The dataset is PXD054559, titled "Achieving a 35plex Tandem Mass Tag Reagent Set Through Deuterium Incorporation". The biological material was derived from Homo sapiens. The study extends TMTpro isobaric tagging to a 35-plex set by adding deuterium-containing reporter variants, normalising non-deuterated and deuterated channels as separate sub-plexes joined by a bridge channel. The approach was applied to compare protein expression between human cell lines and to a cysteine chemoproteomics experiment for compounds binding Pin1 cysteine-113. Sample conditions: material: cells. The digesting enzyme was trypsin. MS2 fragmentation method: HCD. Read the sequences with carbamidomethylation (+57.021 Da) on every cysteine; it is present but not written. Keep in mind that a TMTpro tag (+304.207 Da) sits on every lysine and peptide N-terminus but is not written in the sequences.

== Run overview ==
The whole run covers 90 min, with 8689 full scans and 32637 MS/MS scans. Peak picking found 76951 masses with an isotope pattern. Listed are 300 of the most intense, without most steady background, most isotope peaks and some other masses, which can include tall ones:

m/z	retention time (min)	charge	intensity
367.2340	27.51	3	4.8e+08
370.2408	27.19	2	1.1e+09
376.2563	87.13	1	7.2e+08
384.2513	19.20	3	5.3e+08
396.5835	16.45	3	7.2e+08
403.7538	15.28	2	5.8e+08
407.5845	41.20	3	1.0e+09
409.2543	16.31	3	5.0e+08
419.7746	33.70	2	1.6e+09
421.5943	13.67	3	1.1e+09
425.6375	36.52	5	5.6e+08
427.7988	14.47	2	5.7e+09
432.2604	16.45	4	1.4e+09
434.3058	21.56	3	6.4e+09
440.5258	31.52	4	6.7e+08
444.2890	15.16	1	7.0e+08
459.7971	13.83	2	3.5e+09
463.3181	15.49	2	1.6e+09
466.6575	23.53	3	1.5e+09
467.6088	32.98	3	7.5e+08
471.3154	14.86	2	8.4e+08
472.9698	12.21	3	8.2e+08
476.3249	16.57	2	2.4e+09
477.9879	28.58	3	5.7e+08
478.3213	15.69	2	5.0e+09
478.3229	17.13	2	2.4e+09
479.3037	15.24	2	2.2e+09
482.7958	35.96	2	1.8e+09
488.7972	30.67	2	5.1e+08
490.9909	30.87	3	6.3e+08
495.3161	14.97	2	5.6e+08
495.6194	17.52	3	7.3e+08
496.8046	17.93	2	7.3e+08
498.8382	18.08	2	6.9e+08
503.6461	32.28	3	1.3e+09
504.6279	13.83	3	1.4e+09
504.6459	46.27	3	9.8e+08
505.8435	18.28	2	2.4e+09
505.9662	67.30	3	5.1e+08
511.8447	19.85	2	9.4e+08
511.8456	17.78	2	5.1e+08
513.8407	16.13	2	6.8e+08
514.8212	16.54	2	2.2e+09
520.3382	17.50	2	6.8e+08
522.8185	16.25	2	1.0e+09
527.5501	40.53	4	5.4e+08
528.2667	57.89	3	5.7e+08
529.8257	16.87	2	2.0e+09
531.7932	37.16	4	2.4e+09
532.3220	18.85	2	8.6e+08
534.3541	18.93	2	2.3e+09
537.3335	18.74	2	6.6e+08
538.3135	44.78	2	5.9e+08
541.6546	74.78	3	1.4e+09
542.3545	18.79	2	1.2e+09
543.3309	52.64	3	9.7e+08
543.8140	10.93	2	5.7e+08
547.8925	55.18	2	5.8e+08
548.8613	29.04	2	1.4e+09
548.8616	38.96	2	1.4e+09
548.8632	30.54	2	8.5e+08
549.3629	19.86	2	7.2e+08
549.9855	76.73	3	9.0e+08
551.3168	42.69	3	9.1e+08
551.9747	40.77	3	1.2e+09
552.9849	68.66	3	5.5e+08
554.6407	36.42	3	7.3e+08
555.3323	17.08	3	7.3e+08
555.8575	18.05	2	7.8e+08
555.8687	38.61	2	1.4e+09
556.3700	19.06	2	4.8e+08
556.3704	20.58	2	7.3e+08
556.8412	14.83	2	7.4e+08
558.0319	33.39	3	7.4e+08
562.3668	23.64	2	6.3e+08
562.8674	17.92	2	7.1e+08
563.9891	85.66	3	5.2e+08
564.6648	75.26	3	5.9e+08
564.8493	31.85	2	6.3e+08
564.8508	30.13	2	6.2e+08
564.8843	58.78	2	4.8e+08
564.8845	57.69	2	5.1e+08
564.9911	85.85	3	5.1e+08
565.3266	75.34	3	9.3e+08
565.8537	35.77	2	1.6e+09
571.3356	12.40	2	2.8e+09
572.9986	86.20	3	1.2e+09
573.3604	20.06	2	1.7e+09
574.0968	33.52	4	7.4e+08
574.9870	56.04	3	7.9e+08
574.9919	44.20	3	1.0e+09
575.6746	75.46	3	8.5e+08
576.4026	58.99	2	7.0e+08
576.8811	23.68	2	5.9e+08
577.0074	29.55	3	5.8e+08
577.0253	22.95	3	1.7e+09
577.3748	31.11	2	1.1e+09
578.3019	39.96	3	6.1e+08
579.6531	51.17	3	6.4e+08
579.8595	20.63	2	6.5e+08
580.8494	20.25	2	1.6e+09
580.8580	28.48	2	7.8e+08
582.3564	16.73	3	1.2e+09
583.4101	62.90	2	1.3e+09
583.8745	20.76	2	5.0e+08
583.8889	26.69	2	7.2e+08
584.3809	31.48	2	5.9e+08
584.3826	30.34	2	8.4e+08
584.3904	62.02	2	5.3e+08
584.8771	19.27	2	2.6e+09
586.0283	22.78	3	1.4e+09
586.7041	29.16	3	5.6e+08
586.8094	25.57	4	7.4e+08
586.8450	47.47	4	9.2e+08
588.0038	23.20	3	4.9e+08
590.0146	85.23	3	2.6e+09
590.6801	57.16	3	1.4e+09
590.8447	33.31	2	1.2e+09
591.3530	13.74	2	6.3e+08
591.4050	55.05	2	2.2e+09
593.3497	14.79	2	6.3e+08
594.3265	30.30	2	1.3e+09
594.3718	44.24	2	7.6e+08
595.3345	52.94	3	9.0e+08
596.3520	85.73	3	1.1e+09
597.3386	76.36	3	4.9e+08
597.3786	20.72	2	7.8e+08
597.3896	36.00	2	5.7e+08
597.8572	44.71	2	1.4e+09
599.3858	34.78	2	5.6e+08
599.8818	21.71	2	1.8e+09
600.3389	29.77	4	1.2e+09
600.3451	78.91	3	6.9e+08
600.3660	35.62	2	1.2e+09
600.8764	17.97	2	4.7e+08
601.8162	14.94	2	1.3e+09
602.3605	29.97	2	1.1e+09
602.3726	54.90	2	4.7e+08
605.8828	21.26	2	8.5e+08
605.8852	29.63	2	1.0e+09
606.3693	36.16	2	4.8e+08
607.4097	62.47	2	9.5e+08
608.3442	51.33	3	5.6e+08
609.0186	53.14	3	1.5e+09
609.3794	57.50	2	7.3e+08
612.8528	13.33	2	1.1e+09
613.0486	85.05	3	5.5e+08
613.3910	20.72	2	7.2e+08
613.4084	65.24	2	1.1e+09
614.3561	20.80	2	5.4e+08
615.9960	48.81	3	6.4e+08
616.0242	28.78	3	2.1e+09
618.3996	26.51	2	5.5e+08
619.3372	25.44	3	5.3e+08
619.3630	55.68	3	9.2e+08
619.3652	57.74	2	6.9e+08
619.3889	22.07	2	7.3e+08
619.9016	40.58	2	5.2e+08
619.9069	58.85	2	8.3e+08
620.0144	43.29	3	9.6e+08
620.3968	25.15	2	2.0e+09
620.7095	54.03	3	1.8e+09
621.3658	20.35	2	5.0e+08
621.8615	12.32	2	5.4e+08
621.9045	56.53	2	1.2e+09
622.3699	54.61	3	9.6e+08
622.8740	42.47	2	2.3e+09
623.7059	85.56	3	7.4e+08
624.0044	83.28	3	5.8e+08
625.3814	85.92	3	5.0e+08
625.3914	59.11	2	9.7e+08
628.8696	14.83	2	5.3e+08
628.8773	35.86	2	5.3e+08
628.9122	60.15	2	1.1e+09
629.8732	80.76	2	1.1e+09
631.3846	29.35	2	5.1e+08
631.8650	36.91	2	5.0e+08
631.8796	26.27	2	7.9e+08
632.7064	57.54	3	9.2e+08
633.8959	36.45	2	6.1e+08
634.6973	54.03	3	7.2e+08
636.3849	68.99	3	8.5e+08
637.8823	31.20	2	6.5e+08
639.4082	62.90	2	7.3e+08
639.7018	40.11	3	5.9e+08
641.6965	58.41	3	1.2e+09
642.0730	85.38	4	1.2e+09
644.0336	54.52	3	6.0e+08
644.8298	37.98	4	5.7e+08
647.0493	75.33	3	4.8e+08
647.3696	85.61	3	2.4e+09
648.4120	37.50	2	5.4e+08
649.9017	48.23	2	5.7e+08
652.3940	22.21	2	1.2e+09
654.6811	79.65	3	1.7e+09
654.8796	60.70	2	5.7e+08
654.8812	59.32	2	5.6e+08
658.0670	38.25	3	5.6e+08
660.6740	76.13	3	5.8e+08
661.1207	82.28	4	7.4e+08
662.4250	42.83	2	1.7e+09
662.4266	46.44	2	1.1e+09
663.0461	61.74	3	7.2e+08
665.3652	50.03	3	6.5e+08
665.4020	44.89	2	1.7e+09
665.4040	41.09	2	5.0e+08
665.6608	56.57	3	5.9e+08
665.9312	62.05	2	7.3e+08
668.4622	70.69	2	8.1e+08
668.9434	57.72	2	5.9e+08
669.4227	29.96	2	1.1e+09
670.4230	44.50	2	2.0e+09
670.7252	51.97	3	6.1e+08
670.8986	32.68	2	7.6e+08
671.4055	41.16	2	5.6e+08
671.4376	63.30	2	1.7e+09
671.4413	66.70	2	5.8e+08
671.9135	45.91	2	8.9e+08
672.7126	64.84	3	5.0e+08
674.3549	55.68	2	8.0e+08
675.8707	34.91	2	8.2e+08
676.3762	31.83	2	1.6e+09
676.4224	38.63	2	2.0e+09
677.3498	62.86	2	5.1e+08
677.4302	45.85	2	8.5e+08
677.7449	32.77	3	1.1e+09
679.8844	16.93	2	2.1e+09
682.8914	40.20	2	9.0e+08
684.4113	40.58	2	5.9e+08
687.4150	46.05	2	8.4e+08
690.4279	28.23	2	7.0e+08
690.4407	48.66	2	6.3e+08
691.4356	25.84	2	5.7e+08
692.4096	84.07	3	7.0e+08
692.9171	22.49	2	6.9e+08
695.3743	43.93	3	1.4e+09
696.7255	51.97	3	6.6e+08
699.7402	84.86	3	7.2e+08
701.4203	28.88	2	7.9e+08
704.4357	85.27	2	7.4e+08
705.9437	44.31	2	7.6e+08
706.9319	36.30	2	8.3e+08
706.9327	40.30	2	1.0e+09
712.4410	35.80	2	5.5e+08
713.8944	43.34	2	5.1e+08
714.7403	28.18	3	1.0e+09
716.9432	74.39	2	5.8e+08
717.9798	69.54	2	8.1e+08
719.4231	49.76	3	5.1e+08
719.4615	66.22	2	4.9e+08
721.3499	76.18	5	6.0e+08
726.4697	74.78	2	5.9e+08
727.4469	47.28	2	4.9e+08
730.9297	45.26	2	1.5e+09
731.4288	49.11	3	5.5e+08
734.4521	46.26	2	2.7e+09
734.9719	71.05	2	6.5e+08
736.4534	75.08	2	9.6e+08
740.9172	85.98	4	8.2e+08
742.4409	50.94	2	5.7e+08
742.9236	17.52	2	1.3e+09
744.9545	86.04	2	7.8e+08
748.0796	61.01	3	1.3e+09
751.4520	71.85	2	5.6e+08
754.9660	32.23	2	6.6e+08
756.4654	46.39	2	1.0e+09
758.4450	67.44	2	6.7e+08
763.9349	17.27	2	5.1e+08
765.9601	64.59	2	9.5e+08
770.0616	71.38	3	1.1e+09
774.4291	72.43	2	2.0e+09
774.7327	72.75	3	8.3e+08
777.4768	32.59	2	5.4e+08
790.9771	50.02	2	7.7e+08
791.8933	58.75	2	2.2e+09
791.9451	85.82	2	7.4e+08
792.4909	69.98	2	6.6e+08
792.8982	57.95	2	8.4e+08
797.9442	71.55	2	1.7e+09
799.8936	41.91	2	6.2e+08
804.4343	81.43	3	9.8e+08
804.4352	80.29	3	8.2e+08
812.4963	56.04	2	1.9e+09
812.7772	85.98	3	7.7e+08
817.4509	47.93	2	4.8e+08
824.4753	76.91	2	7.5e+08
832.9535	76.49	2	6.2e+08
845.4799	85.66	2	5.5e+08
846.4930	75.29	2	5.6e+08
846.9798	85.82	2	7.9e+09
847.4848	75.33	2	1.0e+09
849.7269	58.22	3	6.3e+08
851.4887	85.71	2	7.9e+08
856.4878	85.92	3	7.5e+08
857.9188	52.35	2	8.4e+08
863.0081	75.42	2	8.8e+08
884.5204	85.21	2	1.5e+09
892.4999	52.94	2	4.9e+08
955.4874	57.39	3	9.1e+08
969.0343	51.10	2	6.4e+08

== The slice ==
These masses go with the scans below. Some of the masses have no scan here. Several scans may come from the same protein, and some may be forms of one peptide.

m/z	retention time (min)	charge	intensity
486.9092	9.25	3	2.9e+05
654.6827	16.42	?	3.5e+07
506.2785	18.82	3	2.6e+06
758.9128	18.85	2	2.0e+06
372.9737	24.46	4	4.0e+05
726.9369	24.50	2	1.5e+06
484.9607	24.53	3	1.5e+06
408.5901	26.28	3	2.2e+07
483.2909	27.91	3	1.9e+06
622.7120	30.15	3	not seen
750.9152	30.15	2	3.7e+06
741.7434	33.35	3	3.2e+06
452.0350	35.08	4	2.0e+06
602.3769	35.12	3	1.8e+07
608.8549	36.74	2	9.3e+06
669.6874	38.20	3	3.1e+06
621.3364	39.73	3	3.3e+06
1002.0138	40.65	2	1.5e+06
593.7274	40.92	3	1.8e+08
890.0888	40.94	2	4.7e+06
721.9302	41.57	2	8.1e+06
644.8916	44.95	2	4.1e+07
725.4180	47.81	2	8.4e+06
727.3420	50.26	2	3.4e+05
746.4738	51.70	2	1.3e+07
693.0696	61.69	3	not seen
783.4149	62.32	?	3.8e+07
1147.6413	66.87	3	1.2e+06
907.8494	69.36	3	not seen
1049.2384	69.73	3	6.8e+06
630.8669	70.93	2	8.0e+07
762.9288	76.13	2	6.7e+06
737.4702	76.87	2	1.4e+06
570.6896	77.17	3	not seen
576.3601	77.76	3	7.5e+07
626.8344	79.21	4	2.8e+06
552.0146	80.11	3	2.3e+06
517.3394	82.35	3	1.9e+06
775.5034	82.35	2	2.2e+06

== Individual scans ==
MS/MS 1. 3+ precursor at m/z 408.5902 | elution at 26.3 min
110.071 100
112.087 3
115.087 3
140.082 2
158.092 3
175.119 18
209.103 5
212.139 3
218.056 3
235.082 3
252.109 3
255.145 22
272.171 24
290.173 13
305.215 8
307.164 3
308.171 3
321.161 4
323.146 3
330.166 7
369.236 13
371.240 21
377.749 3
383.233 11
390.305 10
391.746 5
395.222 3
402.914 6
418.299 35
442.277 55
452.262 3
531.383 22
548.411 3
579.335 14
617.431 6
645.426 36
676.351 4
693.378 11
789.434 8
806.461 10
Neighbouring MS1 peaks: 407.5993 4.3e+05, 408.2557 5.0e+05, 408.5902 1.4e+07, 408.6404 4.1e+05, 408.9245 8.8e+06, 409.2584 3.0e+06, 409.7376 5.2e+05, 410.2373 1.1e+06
Shortlist:
- LLNHAVPR | 0.99
Source protein: Nucleic acid dioxygenase ALKBH1 (ALKBH1, Q13686)
Identified fragments: immonium H (110.071), immonium R-NH3 (112.087), y_1-NH3 (158.092), y_1 (175.119), HA internal (209.103), NH internal (252.109), y_2-NH3 (255.145), y_2 (272.171), y_5^2 (290.173), tag ion (305.215), HAV internal (308.171), NHA internal (323.146), y_3 (371.240), b_4-NH3^2 (383.233), a_1 (390.305), b_4^2 (391.746), y_7-NH3^2 (395.222), precursor-NH3^3 (402.914), b_1 (418.299), y_4 (442.277), b_2 (531.383), y_5 (579.335), a_3 (617.431), b_3 (645.426), y_6-NH3 (676.351), y_6 (693.378), y_7-NH3 (789.434), y_7 (806.461)

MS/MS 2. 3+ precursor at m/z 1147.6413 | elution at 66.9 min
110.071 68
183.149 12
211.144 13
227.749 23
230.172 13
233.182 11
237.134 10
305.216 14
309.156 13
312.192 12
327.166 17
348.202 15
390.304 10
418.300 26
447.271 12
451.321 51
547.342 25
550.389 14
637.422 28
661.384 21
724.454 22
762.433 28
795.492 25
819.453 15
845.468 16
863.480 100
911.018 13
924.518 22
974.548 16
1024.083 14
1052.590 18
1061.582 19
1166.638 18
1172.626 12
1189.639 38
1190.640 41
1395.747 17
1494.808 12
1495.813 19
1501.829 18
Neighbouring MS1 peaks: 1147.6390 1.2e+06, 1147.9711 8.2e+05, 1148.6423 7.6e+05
Shortlist:
- LENTTPTQPLTPLHVVTQNGAEASSVK | 0.90
Source protein: Zinc finger protein 609 (ZNF609, O15014)
Identified fragments: immonium H (110.071), PL-CO internal (183.149), PL internal (211.144), HV internal (237.134), tag ion (305.216), PTQ-H2O internal (309.156), PLT internal (312.192), PTQ internal (327.166), PLH internal (348.202), a_1 (390.304), b_1 (418.300), PLHV internal (447.271), y_1 (451.321), b_2 (547.342), y_2 (550.389), y_3 (637.422), b_3 (661.384), y_4 (724.454), b_4 (762.433), y_5 (795.492), b_5-H2O (845.468), b_5 (863.480), y_8 (1052.590), b_7 (1061.582), y_9 (1166.638), b_8-NH3 (1172.626), b_8 (1189.639), b_8 M+1 (1190.640), y_11 (1395.747), y_12 (1494.808), y_12 M+1 (1495.813)

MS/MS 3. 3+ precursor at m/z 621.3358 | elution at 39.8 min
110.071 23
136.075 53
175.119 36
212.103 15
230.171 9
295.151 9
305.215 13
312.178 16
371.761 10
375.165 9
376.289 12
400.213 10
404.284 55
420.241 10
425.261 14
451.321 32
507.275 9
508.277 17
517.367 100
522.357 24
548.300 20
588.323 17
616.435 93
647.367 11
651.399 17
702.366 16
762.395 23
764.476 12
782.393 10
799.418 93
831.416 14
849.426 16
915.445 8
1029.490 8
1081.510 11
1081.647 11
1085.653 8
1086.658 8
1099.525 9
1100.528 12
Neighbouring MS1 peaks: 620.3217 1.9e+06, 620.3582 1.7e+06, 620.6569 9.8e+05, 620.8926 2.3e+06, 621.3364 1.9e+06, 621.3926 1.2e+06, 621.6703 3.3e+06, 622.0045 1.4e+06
Shortlist:
- VLVM(ox)ANDPNYLHR | 0.99
Source protein: Serine/threonine-protein phosphatase 2A 65 kDa regulatory subunit A beta isoform (PPP2R1B, P30154)
Identified fragments: immonium H (110.071), immonium Y (136.075), y_1 (175.119), PN internal (212.103), y_2-NH3 (295.151), tag ion (305.215), y_2 (312.178), PNY internal (375.165), a_1 (376.289), y_6^2 (400.213), b_1 (404.284), y_3 (425.261), b_2 (517.367), y_4 (588.323), b_3 (616.435), y_5 (702.366), y_6-NH3 (782.393), y_6 (799.418), y_9-H2O (1081.510), y_9 (1099.525), y_9 M+1 (1100.528)

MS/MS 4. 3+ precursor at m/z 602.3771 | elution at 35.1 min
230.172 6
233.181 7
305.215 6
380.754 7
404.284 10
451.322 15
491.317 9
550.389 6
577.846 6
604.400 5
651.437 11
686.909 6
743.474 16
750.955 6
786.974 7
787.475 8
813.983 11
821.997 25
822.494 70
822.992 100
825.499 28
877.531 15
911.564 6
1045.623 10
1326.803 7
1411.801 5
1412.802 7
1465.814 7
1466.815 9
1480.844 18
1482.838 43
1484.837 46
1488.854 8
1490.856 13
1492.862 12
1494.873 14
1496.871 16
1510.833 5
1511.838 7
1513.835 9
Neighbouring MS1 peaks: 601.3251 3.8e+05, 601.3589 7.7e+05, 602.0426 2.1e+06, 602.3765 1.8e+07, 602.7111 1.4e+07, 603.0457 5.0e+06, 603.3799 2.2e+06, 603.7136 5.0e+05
Shortlist:
- VSIRPAPETVK | 0.99
Source protein: Complement C3 (C3, Q2UVX4, Bos taurus), a common contaminant
Identified fragments: tag ion (305.215), b_4^2 (380.754), b_1 (404.284), y_1 (451.322), b_2 (491.317), y_2 (550.389), b_8^2 (577.846), b_3 (604.400), y_3 (651.437), b_4-NH3 (743.474), y_5 (877.531), b_6-NH3 (911.564), y_7 (1045.623)

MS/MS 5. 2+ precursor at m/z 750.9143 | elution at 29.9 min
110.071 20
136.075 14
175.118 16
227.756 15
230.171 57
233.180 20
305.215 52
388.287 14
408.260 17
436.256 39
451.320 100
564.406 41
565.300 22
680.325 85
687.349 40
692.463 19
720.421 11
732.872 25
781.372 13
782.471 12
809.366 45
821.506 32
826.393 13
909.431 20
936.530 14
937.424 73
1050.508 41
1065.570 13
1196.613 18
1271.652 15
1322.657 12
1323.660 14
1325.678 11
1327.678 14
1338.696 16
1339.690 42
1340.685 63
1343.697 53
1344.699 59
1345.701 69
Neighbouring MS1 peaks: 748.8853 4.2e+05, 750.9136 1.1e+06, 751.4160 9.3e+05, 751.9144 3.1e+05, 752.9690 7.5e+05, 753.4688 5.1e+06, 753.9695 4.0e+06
Shortlist:
- MEDEQLK | 0.99
Source protein: Copper chaperone for superoxide dismutase (CCS, O14618)
Identified fragments: tag ion (305.215), a_1 (408.260), b_1 (436.256), y_1 (451.320), y_2 (564.406), b_2 (565.300), b_3 (680.325), y_3 (692.463), a_4 (781.372), b_4 (809.366), y_4 (821.506), a_5 (909.431), y_5 (936.530), b_5 (937.424), b_6 (1050.508), y_6 (1065.570)

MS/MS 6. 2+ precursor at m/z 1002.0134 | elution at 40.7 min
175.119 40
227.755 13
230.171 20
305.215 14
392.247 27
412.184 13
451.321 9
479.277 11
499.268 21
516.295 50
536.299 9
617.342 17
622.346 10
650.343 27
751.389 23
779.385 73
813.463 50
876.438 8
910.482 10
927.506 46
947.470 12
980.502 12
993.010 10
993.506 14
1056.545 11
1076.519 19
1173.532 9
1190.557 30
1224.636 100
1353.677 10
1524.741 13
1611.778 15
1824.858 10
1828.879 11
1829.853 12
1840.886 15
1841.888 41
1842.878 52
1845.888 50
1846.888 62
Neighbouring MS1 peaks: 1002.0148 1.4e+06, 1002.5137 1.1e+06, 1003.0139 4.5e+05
Shortlist:
- SSGNEPAENPVTPMLR | 0.99
Source protein: Protein arginine methyltransferase NDUFAF7, mitochondrial (NDUFAF7, Q7L592)
Identified fragments: y_1 (175.119), tag ion (305.215), b_1 (392.247), NEPA internal (412.184), b_2 (479.277), y_4-NH3 (499.268), y_4 (516.295), b_3 (536.299), y_5 (617.342), a_4 (622.346), b_4 (650.343), a_5 (751.389), b_5 (779.385), y_7 (813.463), b_6 (876.438), y_8-NH3 (910.482), y_8 (927.506), b_7 (947.470), precursor-H2O^2 (993.010), precursor-NH3^2 (993.506), y_9 (1056.545), b_8 (1076.519), b_9-NH3 (1173.532), b_9 (1190.557), y_11 (1224.636), y_12 (1353.677), y_14 (1524.741), y_15 (1611.778)

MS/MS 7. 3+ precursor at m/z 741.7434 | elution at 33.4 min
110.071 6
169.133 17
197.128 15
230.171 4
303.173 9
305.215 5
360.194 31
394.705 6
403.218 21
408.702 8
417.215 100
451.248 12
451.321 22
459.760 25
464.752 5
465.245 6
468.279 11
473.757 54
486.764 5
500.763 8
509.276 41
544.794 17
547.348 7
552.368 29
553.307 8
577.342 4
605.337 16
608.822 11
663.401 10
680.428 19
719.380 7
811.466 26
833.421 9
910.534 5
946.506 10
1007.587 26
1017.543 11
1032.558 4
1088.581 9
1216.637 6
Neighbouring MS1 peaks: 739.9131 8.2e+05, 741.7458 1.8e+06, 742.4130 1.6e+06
Shortlist:
- YHNNLAAQPVMQTK | 0.99
Source protein: Kelch-like protein 36 (KLHL36, Q8N4N3)
Identified fragments: immonium H (110.071), PV-CO internal (169.133), PV internal (197.128), b_2^2 (303.173), tag ion (305.215), b_3^2 (360.194), b_4-NH3^2 (408.702), b_4^2 (417.215), y_1 (451.321), b_5-H2O^2 (464.752), b_5-NH3^2 (465.245), b_1 (468.279), b_5^2 (473.757), b_6-NH3^2 (500.763), b_6^2 (509.276), b_7^2 (544.794), y_2 (552.368), a_2 (577.342), b_2 (605.337), b_8^2 (608.822), y_3-NH3 (663.401), y_3 (680.428), b_3 (719.380), y_4 (811.466), b_4 (833.421), y_5 (910.534), b_5 (946.506), y_6 (1007.587), b_6 (1017.543), b_7 (1088.581), b_8 (1216.637)

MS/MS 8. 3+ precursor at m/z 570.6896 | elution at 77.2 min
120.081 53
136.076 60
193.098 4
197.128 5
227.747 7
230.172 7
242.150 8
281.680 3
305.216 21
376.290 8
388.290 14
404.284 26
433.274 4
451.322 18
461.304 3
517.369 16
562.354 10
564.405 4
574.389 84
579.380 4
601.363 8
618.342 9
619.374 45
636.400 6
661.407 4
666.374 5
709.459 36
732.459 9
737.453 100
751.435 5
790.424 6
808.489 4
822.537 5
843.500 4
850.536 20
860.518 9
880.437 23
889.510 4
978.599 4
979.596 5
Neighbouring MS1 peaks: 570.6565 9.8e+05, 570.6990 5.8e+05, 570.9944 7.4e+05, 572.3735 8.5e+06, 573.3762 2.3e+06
Shortlist: unidentified

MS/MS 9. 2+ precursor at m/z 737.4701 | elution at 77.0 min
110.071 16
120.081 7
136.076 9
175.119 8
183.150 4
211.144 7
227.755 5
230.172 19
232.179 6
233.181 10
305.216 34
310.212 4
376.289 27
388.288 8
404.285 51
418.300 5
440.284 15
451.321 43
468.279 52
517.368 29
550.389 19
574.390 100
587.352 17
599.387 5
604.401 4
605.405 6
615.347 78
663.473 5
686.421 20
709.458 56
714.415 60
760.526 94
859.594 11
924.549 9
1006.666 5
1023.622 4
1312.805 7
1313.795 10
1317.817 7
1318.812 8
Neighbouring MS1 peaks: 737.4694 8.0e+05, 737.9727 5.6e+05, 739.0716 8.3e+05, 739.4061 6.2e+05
Shortlist:
- YFVPLVK | 0.99
Source protein: Serine/threonine-protein phosphatase 2A 65 kDa regulatory subunit A beta isoform (PPP2R1B, P30154)
Identified fragments: immonium F (120.081), immonium Y (136.076), PL-CO internal (183.150), PL internal (211.144), tag ion (305.216), VPL internal (310.212), a_1 (440.284), y_1 (451.321), b_1 (468.279), y_2 (550.389), a_2 (587.352), b_2 (615.347), y_3 (663.473), a_3 (686.421), b_3 (714.415), y_4 (760.526), y_5 (859.594), b_5 (924.549), y_6 (1006.666), b_6 (1023.622)

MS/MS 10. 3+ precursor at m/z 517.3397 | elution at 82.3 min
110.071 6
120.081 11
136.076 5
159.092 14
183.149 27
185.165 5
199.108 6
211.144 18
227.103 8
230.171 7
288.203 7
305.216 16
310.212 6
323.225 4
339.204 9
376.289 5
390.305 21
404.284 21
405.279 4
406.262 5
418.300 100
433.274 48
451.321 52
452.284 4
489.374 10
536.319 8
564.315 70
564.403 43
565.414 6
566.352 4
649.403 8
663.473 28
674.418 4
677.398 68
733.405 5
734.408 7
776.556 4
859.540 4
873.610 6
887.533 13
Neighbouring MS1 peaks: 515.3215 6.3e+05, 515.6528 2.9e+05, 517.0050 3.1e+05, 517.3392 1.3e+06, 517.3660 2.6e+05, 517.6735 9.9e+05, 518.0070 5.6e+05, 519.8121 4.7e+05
Shortlist:
- QMLPIVLK | 0.99
Source protein: Serine/threonine-protein phosphatase 2A 65 kDa regulatory subunit A beta isoform (PPP2R1B, P30154)
Identified fragments: LP-CO internal (183.149), LP internal (211.144), tag ion (305.216), PIV internal (310.212), a_1 (405.279), b_1 (433.274), y_1 (451.321), a_2 (536.319), b_2 (564.315), y_2 (564.403), a_3 (649.403), y_3 (663.473), b_3 (677.398), y_4 (776.556), a_5 (859.540), y_5 (873.610), b_5 (887.533)

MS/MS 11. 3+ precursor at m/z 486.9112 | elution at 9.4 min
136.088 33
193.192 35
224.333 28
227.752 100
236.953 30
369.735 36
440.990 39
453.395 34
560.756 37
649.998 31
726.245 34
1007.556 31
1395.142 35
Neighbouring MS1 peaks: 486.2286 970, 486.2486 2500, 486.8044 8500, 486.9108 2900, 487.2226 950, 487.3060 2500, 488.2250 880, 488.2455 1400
Shortlist: no reliable match

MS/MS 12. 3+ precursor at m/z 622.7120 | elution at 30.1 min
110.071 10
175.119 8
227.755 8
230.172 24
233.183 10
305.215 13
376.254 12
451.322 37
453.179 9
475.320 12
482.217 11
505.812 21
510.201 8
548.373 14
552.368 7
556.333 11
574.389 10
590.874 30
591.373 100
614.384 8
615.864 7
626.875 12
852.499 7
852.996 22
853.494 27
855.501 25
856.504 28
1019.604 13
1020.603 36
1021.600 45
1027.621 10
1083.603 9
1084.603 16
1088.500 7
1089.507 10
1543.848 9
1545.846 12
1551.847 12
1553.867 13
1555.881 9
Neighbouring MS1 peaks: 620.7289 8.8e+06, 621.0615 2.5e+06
Shortlist:
- KASDLEYK | 0.90
Source protein: U3 small nucleolar RNA-associated protein 6 homolog (UTP6, Q9NYH9)
Identified fragments: tag ion (305.215), y_1 (451.322), b_4^2 (505.812), y_2 (614.384), b_6^2 (626.875), y_4 (856.504)

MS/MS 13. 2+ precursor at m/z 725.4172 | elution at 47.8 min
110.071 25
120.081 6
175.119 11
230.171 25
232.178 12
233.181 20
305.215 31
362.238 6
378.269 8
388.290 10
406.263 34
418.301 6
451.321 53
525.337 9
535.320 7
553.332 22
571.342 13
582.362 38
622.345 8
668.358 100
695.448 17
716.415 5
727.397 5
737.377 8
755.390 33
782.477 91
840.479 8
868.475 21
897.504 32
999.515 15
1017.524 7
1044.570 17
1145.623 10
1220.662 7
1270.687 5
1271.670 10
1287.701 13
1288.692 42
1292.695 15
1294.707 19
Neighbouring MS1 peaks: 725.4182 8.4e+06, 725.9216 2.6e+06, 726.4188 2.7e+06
Shortlist:
- GYTEIMK | 0.45
Source protein: Thrombospondin type-1 domain-containing protein 7B (THSD7B, Q9C0I4), if the peptide is right
Identified fragments: tag ion (305.215), b_1 (362.238), y_1 (451.321), y_2 (582.362), y_3 (695.448), precursor-H2O^2 (716.415), a_4 (727.397), b_4-H2O (737.377), b_4 (755.390), a_5 (840.479), b_5 (868.475), b_6 (999.515)

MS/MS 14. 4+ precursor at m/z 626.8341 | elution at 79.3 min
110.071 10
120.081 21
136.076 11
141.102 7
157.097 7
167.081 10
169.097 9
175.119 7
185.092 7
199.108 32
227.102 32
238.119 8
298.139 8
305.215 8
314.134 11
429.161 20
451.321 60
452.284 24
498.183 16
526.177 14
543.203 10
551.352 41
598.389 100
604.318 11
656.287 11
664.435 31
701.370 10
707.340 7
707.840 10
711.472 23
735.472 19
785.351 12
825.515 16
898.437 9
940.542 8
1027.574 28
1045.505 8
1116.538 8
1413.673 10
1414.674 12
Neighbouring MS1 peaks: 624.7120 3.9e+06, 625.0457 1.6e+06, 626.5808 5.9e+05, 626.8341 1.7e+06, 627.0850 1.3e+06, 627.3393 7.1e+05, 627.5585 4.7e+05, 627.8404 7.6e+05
Shortlist:
- FVLAPSATPAEAFIQHDETR | 0.99
Source protein: Protein arginine methyltransferase NDUFAF7, mitochondrial (NDUFAF7, Q7L592)
Identified fragments: immonium H (110.071), immonium F (120.081), y_1 (175.119), PAE internal (298.139), tag ion (305.215), b_1 (452.284), b_2 (551.352), b_3 (664.435), y_12^2 (707.340), y_12^2 M+1 (707.840), b_4 (735.472), y_6 (785.351), y_7 (898.437), y_8 (1045.505), y_9 (1116.538), y_12 (1413.673), y_12 M+1 (1414.674)

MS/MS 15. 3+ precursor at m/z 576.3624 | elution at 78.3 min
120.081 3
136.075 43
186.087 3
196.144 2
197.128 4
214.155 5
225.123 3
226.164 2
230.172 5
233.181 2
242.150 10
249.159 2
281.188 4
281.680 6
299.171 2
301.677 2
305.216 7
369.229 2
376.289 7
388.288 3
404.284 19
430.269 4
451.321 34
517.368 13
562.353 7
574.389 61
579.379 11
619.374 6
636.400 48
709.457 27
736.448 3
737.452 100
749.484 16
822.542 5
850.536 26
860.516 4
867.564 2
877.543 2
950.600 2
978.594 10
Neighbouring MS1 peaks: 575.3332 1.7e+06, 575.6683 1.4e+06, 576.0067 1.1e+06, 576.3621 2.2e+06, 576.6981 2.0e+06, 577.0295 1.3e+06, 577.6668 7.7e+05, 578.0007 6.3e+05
Shortlist:
- VLGYIQLGQK | 0.99
Source protein: Aldehyde dehydrogenase X, mitochondrial (ALDH1B1, P30837)
Identified fragments: immonium Y (136.075), GQ internal (186.087), IQ-CO internal (214.155), y_1^2 (226.164), IQ internal (242.150), y_2-NH3^2 (281.680), QLG internal (299.171), tag ion (305.216), a_1 (376.289), b_1 (404.284), y_1 (451.321), b_2 (517.368), y_2-NH3 (562.353), b_3 (574.389), y_2 (579.379), y_3-NH3 (619.374), y_3 (636.400), a_4 (709.457), b_4 (737.452), y_4 (749.484), a_5 (822.542), b_5 (850.536), y_5-NH3 (860.516), y_5 (877.543), a_6 (950.600), b_6 (978.594)

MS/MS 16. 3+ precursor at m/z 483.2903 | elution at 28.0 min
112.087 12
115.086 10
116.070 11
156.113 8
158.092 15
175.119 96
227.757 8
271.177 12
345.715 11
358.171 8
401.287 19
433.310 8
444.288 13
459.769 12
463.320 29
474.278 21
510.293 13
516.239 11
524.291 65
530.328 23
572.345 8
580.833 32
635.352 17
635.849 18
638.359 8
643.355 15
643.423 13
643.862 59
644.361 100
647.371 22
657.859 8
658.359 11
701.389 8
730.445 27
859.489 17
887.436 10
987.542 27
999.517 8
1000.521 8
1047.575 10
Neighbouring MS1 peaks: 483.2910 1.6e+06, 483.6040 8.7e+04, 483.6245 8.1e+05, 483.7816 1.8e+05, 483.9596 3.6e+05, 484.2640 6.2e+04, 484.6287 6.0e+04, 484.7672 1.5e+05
Shortlist:
- RQESLELIR | 0.99
Source protein: Complement C3 (C3, Q2UVX4, Bos taurus), a common contaminant
Identified fragments: immonium R-NH3 (112.087), y_1-NH3 (158.092), y_1 (175.119), y_2-NH3 (271.177), y_3 (401.287), b_5^2 (459.769), b_6^2 (524.291), y_4 (530.328), b_2-NH3 (572.345), b_7^2 (580.833), b_3-NH3 (701.389), y_6 (730.445), y_7 (859.489), y_8 (987.542), b_6 (1047.575)

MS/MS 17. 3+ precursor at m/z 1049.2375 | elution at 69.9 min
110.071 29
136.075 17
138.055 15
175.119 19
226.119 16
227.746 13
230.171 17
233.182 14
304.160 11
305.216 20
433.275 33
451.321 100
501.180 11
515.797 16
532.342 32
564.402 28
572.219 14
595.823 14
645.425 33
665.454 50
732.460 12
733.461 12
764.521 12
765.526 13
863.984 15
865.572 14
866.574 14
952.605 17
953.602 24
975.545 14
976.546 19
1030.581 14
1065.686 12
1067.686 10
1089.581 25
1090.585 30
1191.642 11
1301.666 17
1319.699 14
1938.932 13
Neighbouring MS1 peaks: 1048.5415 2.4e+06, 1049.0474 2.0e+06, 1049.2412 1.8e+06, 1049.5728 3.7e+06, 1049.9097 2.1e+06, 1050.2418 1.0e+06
Shortlist:
- QVLSNENTQLNSNNGYLSTVTIK | 0.99
Source protein: Complement C3 (C3, Q2UVX4, Bos taurus), a common contaminant
Identified fragments: immonium Y (136.075), tag ion (305.216), b_1 (433.275), y_1 (451.321), b_2 (532.342), y_2 (564.402), b_3 (645.425), y_3 (665.454), b_4 (732.460), y_4 (764.521), y_5 (865.572), y_5 M+1 (866.574), y_6 (952.605), b_6 (975.545), y_7 (1065.686), b_7 (1089.581), b_7 M+1 (1090.585), b_9-NH3 (1301.666)

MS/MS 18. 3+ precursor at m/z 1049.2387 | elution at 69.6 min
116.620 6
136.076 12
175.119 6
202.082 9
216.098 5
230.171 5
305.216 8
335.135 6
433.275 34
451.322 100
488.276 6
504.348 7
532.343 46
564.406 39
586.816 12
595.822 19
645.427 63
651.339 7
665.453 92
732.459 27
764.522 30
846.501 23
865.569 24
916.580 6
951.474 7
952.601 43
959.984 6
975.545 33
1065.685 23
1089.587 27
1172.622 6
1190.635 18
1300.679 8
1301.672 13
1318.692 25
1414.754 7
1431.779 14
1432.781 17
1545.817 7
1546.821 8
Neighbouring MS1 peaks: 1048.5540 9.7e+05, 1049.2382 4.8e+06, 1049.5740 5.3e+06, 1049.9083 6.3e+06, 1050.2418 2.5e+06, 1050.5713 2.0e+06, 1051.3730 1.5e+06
Same precursor as scan 17 and at about the same time. The peaks in common include that scan's b_7, y_1, y_2, y_3, y_4, y_5, y_6 and y_7.
Shortlist:
- QVLSNENTQLNSNNGYLSTVTIK | 0.99
Source protein: Complement C3 (C3, Q2UVX4, Bos taurus), a common contaminant
Identified fragments: immonium Y (136.076), SN internal (202.082), NT internal (216.098), tag ion (305.216), NGY internal (335.135), b_1 (433.275), y_1 (451.322), a_2 (504.348), b_2 (532.343), y_2 (564.406), b_3 (645.427), y_3 (665.453), b_4 (732.459), y_4 (764.522), b_5 (846.501), y_5 (865.569), y_6 (952.601), b_6 (975.545), y_7 (1065.685), b_7 (1089.587), b_8-H2O (1172.622), b_8 (1190.635), b_9-H2O (1300.679), b_9-NH3 (1301.672), b_9 (1318.692), b_10-NH3 (1414.754), b_10 (1431.779), b_10 M+1 (1432.781), b_11 (1545.817), b_11 M+1 (1546.821)

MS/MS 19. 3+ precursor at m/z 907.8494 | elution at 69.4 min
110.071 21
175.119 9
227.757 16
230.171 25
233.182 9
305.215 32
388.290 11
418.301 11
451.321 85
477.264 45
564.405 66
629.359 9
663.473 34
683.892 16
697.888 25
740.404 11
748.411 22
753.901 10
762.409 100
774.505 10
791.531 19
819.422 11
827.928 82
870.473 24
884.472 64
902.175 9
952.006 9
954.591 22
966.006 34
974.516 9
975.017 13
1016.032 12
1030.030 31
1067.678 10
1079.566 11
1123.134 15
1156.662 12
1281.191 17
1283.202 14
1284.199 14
Shortlist:
- GDIRPAIETHEMLYQVIK | 0.99
Source protein: ER degradation-enhancing alpha-mannosidase-like protein 3 (EDEM3, Q9BZQ6)
Identified fragments: immonium H (110.071), tag ion (305.215), y_1 (451.321), b_2 (477.264), y_2 (564.405), b_9^2 (629.359), y_3 (663.473), b_10^2 (697.888), b_11-NH3^2 (753.901), b_11^2 (762.409), y_4-NH3 (774.505), y_4 (791.531), b_12-NH3^2 (819.422), b_12^2 (827.928), b_13^2 (884.472), precursor-NH3^3 (902.175), y_5 (954.591), b_14^2 (966.006), b_15^2 (1030.030), y_6 (1067.678), b_16^2 (1079.566), y_16^2 (1123.134), b_8 (1156.662)

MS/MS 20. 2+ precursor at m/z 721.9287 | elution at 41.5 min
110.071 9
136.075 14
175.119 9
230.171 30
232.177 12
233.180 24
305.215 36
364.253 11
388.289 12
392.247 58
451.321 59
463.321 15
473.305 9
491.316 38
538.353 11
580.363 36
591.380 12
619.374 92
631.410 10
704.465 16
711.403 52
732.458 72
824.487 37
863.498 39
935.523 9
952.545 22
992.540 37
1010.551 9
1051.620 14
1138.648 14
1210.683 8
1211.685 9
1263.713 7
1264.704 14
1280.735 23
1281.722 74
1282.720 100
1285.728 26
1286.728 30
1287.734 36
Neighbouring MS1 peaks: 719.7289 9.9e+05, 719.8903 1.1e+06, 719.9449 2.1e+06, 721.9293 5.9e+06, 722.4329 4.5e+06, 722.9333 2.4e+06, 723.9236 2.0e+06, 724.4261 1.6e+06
Shortlist:
- SVQLMEK | 0.99
Source protein: Complement C3 (C3, Q2UVX4, Bos taurus), a common contaminant
Identified fragments: tag ion (305.215), a_1 (364.253), b_1 (392.247), y_1 (451.321), a_2 (463.321), b_2-H2O (473.305), b_2 (491.316), y_2 (580.363), a_3 (591.380), b_3 (619.374), a_4 (704.465), y_3 (711.403), b_4 (732.458), y_4 (824.487), b_5 (863.498), y_5-NH3 (935.523), y_5 (952.545), b_6 (992.540), y_6 (1051.620)

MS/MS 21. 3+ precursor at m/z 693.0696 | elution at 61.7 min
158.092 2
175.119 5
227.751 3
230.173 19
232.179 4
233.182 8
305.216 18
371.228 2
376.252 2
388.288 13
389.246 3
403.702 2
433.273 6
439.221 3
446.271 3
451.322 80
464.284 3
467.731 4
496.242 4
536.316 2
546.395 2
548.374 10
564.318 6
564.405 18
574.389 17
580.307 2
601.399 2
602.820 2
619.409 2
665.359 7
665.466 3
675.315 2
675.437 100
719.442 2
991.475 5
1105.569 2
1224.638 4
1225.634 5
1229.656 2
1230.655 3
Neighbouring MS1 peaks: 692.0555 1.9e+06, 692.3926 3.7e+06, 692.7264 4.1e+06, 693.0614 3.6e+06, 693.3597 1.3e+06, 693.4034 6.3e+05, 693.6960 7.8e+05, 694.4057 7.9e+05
Shortlist:
- SGDGANAGGLVAAIAPK | 0.90
Source protein: Zinc finger protein 609 (ZNF609, O15014)
Identified fragments: tag ion (305.216), y_1 (451.322), y_2 (548.374), y_3-H2O (601.399), y_3 (619.409), b_9 (991.475)

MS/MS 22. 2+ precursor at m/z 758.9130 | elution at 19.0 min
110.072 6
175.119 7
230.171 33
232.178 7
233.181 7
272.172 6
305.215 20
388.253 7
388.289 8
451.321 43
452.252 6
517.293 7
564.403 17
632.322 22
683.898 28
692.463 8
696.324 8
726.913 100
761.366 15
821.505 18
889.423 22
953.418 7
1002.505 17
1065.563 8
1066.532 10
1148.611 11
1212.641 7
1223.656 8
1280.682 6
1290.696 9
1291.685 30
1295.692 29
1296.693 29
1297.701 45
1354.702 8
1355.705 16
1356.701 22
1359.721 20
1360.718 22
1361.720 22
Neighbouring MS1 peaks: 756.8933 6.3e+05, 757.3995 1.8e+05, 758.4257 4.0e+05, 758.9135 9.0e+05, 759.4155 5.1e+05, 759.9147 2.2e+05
Compared with scan 5, this peptide measures about 16.00 Da heavier. Shared peaks include scan 5's y_1, y_2, y_3, y_4 and y_6. Shifted by that mass: that scan's b_1 to 452.252, b_3 to 696.324, b_5 to 953.418.
Shortlist:
- M(ox)EDEQLK | 0.99
Source protein: Copper chaperone for superoxide dismutase (CCS, O14618)
Identified fragments: tag ion (305.215), y_1 (451.321), b_1 (452.252), b_2-CH4SO (517.293), y_2 (564.403), b_3-CH4SO (632.322), y_3 (692.463), b_3 (696.324), precursor-CH4SO^2 (726.913), b_4-CH4SO (761.366), y_4 (821.505), b_5-CH4SO (889.423), b_5 (953.418), b_6-CH4SO (1002.505), y_6 (1065.563)

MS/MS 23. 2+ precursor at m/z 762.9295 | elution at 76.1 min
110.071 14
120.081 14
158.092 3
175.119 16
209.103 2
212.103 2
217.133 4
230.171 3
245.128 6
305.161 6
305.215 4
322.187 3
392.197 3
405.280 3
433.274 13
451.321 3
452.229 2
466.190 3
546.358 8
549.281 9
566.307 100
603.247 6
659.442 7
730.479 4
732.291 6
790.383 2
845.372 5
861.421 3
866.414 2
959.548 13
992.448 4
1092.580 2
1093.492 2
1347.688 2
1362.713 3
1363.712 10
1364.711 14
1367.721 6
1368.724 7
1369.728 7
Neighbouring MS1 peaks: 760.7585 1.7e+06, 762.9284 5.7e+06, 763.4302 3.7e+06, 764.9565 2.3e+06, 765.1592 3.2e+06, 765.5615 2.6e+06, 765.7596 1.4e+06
Shortlist:
- QLLANDPFFR | 0.99
Source protein: Atypical kinase COQ8B, mitochondrial (COQ8B, Q96D53)
Identified fragments: immonium F (120.081), y_1-NH3 (158.092), y_1 (175.119), PF-CO internal (217.133), PF internal (245.128), y_2-NH3 (305.161), tag ion (305.215), y_2 (322.187), PFF internal (392.197), a_1 (405.280), b_1 (433.274), y_3-NH3 (452.229), b_2 (546.358), y_4-NH3 (549.281), y_4 (566.307), b_3 (659.442), b_4 (730.479), y_7 (866.414), b_6 (959.548), y_9 (1092.580)

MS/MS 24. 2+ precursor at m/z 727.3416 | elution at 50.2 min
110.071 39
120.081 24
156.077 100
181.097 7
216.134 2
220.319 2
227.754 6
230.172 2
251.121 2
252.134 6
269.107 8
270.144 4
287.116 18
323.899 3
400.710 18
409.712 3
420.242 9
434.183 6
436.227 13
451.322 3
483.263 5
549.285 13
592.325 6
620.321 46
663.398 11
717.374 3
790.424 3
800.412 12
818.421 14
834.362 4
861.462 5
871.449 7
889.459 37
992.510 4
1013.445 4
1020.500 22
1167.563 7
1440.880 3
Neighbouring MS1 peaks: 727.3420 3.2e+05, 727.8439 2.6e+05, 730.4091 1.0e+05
Shortlist:
- DEAPTAMFMH | 0.99
Source protein: Nucleic acid dioxygenase ALKBH1 (ALKBH1, Q13686)
Identified fragments: immonium H (110.071), immonium F (120.081), y_1 (156.077), APT-H2O internal (252.134), y_2-H2O (269.107), APT internal (270.144), y_2 (287.116), b_1 (420.242), y_3 (434.183), b_2 (549.285), a_3 (592.325), b_3 (620.321), b_4 (717.374), a_5 (790.424), b_5-H2O (800.412), b_5 (818.421), y_7 (834.362), a_6 (861.462), b_6-H2O (871.449), b_6 (889.459), a_7 (992.510), b_7 (1020.500), b_8 (1167.563)

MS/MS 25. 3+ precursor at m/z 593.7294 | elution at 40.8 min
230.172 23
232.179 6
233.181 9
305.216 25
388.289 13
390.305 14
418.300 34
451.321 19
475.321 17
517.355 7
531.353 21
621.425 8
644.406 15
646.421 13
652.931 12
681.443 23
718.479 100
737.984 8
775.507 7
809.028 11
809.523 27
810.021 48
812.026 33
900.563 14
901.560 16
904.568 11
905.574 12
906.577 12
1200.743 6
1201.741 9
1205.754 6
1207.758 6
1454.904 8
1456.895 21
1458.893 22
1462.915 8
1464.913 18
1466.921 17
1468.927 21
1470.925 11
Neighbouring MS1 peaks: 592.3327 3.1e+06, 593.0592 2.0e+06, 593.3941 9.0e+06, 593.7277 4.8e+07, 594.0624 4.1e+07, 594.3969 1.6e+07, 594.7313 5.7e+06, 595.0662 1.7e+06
Shortlist:
- LGPGKPGLK | 0.95
Source protein: Survival motor neuron protein (SMN1, Q16637)
Identified fragments: tag ion (305.216), a_1 (390.305), b_1 (418.300), y_1 (451.321), b_2 (475.321), b_5^2 (531.353), y_3 (621.425), GPGK internal (644.406), y_7^2 (652.931), y_8^2 (681.443), y_4 (718.479)

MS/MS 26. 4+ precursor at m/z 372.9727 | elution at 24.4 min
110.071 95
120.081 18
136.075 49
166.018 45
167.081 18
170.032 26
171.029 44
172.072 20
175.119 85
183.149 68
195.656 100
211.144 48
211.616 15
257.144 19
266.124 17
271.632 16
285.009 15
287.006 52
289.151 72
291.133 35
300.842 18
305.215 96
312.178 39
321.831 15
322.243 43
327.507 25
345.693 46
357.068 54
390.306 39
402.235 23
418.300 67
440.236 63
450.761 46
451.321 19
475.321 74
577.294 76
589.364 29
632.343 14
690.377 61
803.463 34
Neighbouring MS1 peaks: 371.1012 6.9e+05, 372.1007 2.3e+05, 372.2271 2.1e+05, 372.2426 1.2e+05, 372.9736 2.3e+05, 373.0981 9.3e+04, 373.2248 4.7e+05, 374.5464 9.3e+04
Shortlist:
- IGNPLLHQHR | 0.99
Source protein: Protein phosphatase 1D (PPM1D, O15297)
Identified fragments: immonium H (110.071), GN internal (172.072), y_1 (175.119), PL-CO internal (183.149), PL internal (211.144), HQ internal (266.124), y_4^2 (289.151), y_7^3 (300.842), tag ion (305.215), y_2 (312.178), y_5^2 (345.693), a_1 (390.306), y_6^2 (402.235), b_1 (418.300), y_3 (440.236), y_7^2 (450.761), b_2 (475.321), y_4 (577.294), b_3 (589.364), y_5 (690.377), y_6 (803.463)

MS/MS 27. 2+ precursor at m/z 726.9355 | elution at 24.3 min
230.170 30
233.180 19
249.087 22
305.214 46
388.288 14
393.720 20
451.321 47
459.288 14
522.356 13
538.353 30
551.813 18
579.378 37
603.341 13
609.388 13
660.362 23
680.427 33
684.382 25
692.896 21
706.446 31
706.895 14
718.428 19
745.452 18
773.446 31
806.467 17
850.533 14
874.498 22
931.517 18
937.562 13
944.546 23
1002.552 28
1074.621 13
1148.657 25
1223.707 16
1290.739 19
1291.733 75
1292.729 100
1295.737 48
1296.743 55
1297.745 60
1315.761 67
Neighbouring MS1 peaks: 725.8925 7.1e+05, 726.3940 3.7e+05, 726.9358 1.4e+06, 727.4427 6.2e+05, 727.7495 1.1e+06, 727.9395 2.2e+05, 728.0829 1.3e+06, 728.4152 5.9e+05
Shortlist:
- PGGSGLTGAK | 0.99
Source protein: Exosome complex component RRP43 (EXOSC8, Q96B26)
Identified fragments: tag ion (305.214), y_1 (451.321), b_2 (459.288), y_2 (522.356), y_3 (579.378), b_4 (603.341), b_5 (660.362), y_4 (680.427), precursor-NH3^2 (718.428), a_6 (745.452), b_6 (773.446), y_6 (850.533), b_7 (874.498), b_8 (931.517), y_7 (937.562), b_9 (1002.552)

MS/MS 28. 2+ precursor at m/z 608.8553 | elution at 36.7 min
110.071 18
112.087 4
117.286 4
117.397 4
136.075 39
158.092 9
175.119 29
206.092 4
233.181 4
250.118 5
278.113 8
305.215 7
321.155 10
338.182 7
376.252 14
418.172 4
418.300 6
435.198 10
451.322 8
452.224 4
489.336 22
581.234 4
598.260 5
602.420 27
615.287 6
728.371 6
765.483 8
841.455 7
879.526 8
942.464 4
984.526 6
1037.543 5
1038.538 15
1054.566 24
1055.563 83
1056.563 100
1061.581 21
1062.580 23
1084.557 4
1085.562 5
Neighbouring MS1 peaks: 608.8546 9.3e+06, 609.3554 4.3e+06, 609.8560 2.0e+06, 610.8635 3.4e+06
Shortlist:
- AILYNYR | 0.99
Source protein: Complement C3 (C3, Q2UVX4, Bos taurus), a common contaminant
Identified fragments: immonium R-NH3 (112.087), immonium Y (136.075), y_1-NH3 (158.092), y_1 (175.119), tag ion (305.215), y_2-NH3 (321.155), y_2 (338.182), b_1 (376.252), y_3-NH3 (435.198), y_3 (452.224), b_2 (489.336), y_4-NH3 (598.260), b_3 (602.420), y_4 (615.287), y_5 (728.371), b_4 (765.483), y_6 (841.455), b_5 (879.526)

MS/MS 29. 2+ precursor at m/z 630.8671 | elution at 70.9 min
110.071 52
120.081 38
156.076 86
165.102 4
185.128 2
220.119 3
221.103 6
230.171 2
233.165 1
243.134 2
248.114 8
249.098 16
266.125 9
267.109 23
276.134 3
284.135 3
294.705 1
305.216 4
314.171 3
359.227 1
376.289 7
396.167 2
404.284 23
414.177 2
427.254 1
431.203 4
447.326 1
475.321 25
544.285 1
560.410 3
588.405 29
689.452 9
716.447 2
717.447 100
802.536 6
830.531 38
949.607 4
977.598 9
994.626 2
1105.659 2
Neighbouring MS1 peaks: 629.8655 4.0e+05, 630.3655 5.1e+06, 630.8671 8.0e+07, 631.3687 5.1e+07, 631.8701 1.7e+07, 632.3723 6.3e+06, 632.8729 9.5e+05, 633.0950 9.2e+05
Shortlist:
- VALEIFQH | 0.99
Source protein: Large ribosomal subunit protein mL39 (MRPL39, Q9NYK5)
Identified fragments: immonium H (110.071), immonium F (120.081), y_1 (156.076), AL internal (185.128), LE internal (243.134), y_2-H2O (266.125), y_2-NH3 (267.109), FQ internal (276.134), y_2 (284.135), tag ion (305.216), ALE internal (314.171), a_1 (376.289), b_1 (404.284), y_3-NH3 (414.177), ALEI internal (427.254), y_3 (431.203), a_2 (447.326), b_2 (475.321), y_4 (544.285), a_3 (560.410), b_3 (588.405), a_4 (689.452), b_4 (717.447), a_5 (802.536), b_5 (830.531), a_6 (949.607), b_6 (977.598), b_7 (1105.659)

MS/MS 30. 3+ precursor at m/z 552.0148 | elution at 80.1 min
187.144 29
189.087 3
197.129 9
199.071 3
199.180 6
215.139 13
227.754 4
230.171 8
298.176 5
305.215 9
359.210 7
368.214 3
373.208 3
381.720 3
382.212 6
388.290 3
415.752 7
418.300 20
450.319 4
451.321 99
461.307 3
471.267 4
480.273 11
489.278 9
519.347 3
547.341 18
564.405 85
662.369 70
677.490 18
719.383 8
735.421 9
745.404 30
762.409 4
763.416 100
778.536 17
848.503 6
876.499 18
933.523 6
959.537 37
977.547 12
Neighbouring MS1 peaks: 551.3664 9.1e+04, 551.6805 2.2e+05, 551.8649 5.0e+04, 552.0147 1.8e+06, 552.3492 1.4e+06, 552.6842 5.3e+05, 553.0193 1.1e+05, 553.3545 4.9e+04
Shortlist:
- LEDTITLIK | 0.99
Source protein: Protein arginine N-methyltransferase 3 (PRMT3, O60678)
Identified fragments: TI-CO internal (187.144), TI-H2O internal (197.129), TI internal (215.139), tag ion (305.215), b_1 (418.300), y_1 (451.321), a_2 (519.347), b_2 (547.341), y_2 (564.405), b_3 (662.369), y_3 (677.490), a_4 (735.421), b_4-H2O (745.404), b_4 (763.416), y_4 (778.536), a_5 (848.503), b_5 (876.499), b_6-H2O (959.537), b_6 (977.547)

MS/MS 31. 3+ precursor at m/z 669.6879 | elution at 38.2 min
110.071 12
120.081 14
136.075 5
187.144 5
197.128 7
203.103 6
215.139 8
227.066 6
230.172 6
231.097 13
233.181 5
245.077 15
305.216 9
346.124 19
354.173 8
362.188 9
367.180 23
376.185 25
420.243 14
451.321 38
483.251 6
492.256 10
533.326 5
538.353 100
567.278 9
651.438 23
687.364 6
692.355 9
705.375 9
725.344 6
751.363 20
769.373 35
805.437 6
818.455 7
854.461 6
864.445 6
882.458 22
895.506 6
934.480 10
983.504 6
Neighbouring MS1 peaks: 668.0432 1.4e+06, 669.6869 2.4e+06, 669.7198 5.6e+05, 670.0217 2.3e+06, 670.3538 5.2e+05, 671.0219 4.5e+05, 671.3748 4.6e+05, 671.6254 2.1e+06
Shortlist:
- DM(ox)TTITEDEISK | 0.99
Source protein: Splicing factor Cactin (CACTIN, Q8WUQ7)
Identified fragments: TI-CO internal (187.144), TI-H2O internal (197.128), TT internal (203.103), TI internal (215.139), ED-H2O internal (227.066), TE internal (231.097), ED internal (245.077), tag ion (305.216), TED internal (346.124), b_1 (420.243), y_1 (451.321), y_2 (538.353), b_2 (567.278), y_3 (651.438), b_4-CH4SO (705.375), b_4-H2O (751.363), b_4 (769.373), b_5-CH4SO (818.455), a_5 (854.461), b_5-H2O (864.445), b_5 (882.458), y_5 (895.506), b_6 (983.504)

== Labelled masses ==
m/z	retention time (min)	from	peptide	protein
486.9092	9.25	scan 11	unknown	-
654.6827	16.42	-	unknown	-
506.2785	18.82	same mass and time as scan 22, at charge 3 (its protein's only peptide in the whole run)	M(ox)EDEQLK	CCS (rests on one peptide)
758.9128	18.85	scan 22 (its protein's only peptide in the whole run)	M(ox)EDEQLK	CCS (rests on one peptide)
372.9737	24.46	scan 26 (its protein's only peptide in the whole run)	IGNPLLHQHR	PPM1D (rests on one peptide)
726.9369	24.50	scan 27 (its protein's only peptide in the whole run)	PGGSGLTGAK	EXOSC8 (rests on one peptide)
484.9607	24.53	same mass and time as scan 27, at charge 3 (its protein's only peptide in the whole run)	PGGSGLTGAK	EXOSC8 (rests on one peptide)
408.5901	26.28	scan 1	LLNHAVPR	ALKBH1
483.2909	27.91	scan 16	RQESLELIR	C3 of Bos taurus, a contaminant
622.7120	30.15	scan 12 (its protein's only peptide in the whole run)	KASDLEYK	UTP6 (rests on one peptide)
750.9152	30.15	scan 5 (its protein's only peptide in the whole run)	MEDEQLK	CCS (rests on one peptide)
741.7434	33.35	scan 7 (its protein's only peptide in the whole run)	YHNNLAAQPVMQTK	KLHL36 (rests on one peptide)
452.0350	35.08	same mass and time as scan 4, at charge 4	VSIRPAPETVK	C3 of Bos taurus, a contaminant
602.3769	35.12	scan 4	VSIRPAPETVK	C3 of Bos taurus, a contaminant
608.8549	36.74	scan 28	AILYNYR	C3 of Bos taurus, a contaminant
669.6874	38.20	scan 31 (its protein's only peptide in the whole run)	DM(ox)TTITEDEISK	CACTIN (rests on one peptide)
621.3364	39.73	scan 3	VLVM(ox)ANDPNYLHR	PPP2R1B
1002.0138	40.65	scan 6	SSGNEPAENPVTPMLR	NDUFAF7
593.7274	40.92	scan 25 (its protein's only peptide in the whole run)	LGPGKPGLK	SMN1 (rests on one peptide)
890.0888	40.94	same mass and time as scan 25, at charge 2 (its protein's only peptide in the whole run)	LGPGKPGLK	SMN1 (rests on one peptide)
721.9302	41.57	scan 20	SVQLMEK	C3 of Bos taurus, a contaminant
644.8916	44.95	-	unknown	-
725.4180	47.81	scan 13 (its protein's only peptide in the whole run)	GYTEIMK (only a guess)	THSD7B, if the peptide is right (rests on one peptide)
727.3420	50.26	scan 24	DEAPTAMFMH	ALKBH1
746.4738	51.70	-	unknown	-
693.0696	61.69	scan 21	SGDGANAGGLVAAIAPK	ZNF609
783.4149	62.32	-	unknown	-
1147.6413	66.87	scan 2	LENTTPTQPLTPLHVVTQNGAEASSVK	ZNF609
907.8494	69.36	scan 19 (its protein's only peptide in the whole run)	GDIRPAIETHEMLYQVIK	EDEM3 (rests on one peptide)
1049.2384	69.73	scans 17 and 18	QVLSNENTQLNSNNGYLSTVTIK	C3 of Bos taurus, a contaminant
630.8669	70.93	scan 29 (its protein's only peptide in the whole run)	VALEIFQH	MRPL39 (rests on one peptide)
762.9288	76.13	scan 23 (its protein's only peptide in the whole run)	QLLANDPFFR	COQ8B (rests on one peptide)
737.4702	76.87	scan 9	YFVPLVK	PPP2R1B
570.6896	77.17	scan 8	unknown	-
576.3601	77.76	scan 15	VLGYIQLGQK	ALDH1B1
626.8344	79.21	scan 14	FVLAPSATPAEAFIQHDETR	NDUFAF7
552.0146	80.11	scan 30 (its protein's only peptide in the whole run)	LEDTITLIK	PRMT3 (rests on one peptide)
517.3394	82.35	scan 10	QMLPIVLK	PPP2R1B
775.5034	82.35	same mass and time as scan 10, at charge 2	QMLPIVLK	PPP2R1B

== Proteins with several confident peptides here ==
- Scans 1 and 24: 2 peptides of Nucleic acid dioxygenase ALKBH1 (ALKBH1, Q13686). These scans cover residues 262-271 and 284-291 of its 389 residues.
- Scans 2 and 21: 2 peptides of Zinc finger protein 609 (ZNF609, O15014). These scans cover residues 125-141 and 813-839 of its 1411 residues.
- Scans 3, 9 and 10: 3 peptides of Serine/threonine-protein phosphatase 2A 65 kDa regulatory subunit A beta isoform (PPP2R1B, P30154). These scans cover residues 139-145, 498-510 and 532-539 of its 601 residues.
- Scans 4, 16, 17, 18, 20 and 28: 5 peptides of Complement C3 (C3, Q2UVX4, Bos taurus), a common contaminant. These scans cover residues 67-89, 670-676, 848-854, 1041-1049 and 1364-1374 of its 1661 residues.
- Scans 6 and 14: 2 peptides of Protein arginine methyltransferase NDUFAF7, mitochondrial (NDUFAF7, Q7L592). These scans cover residues 30-45 and 250-269 of its 441 residues.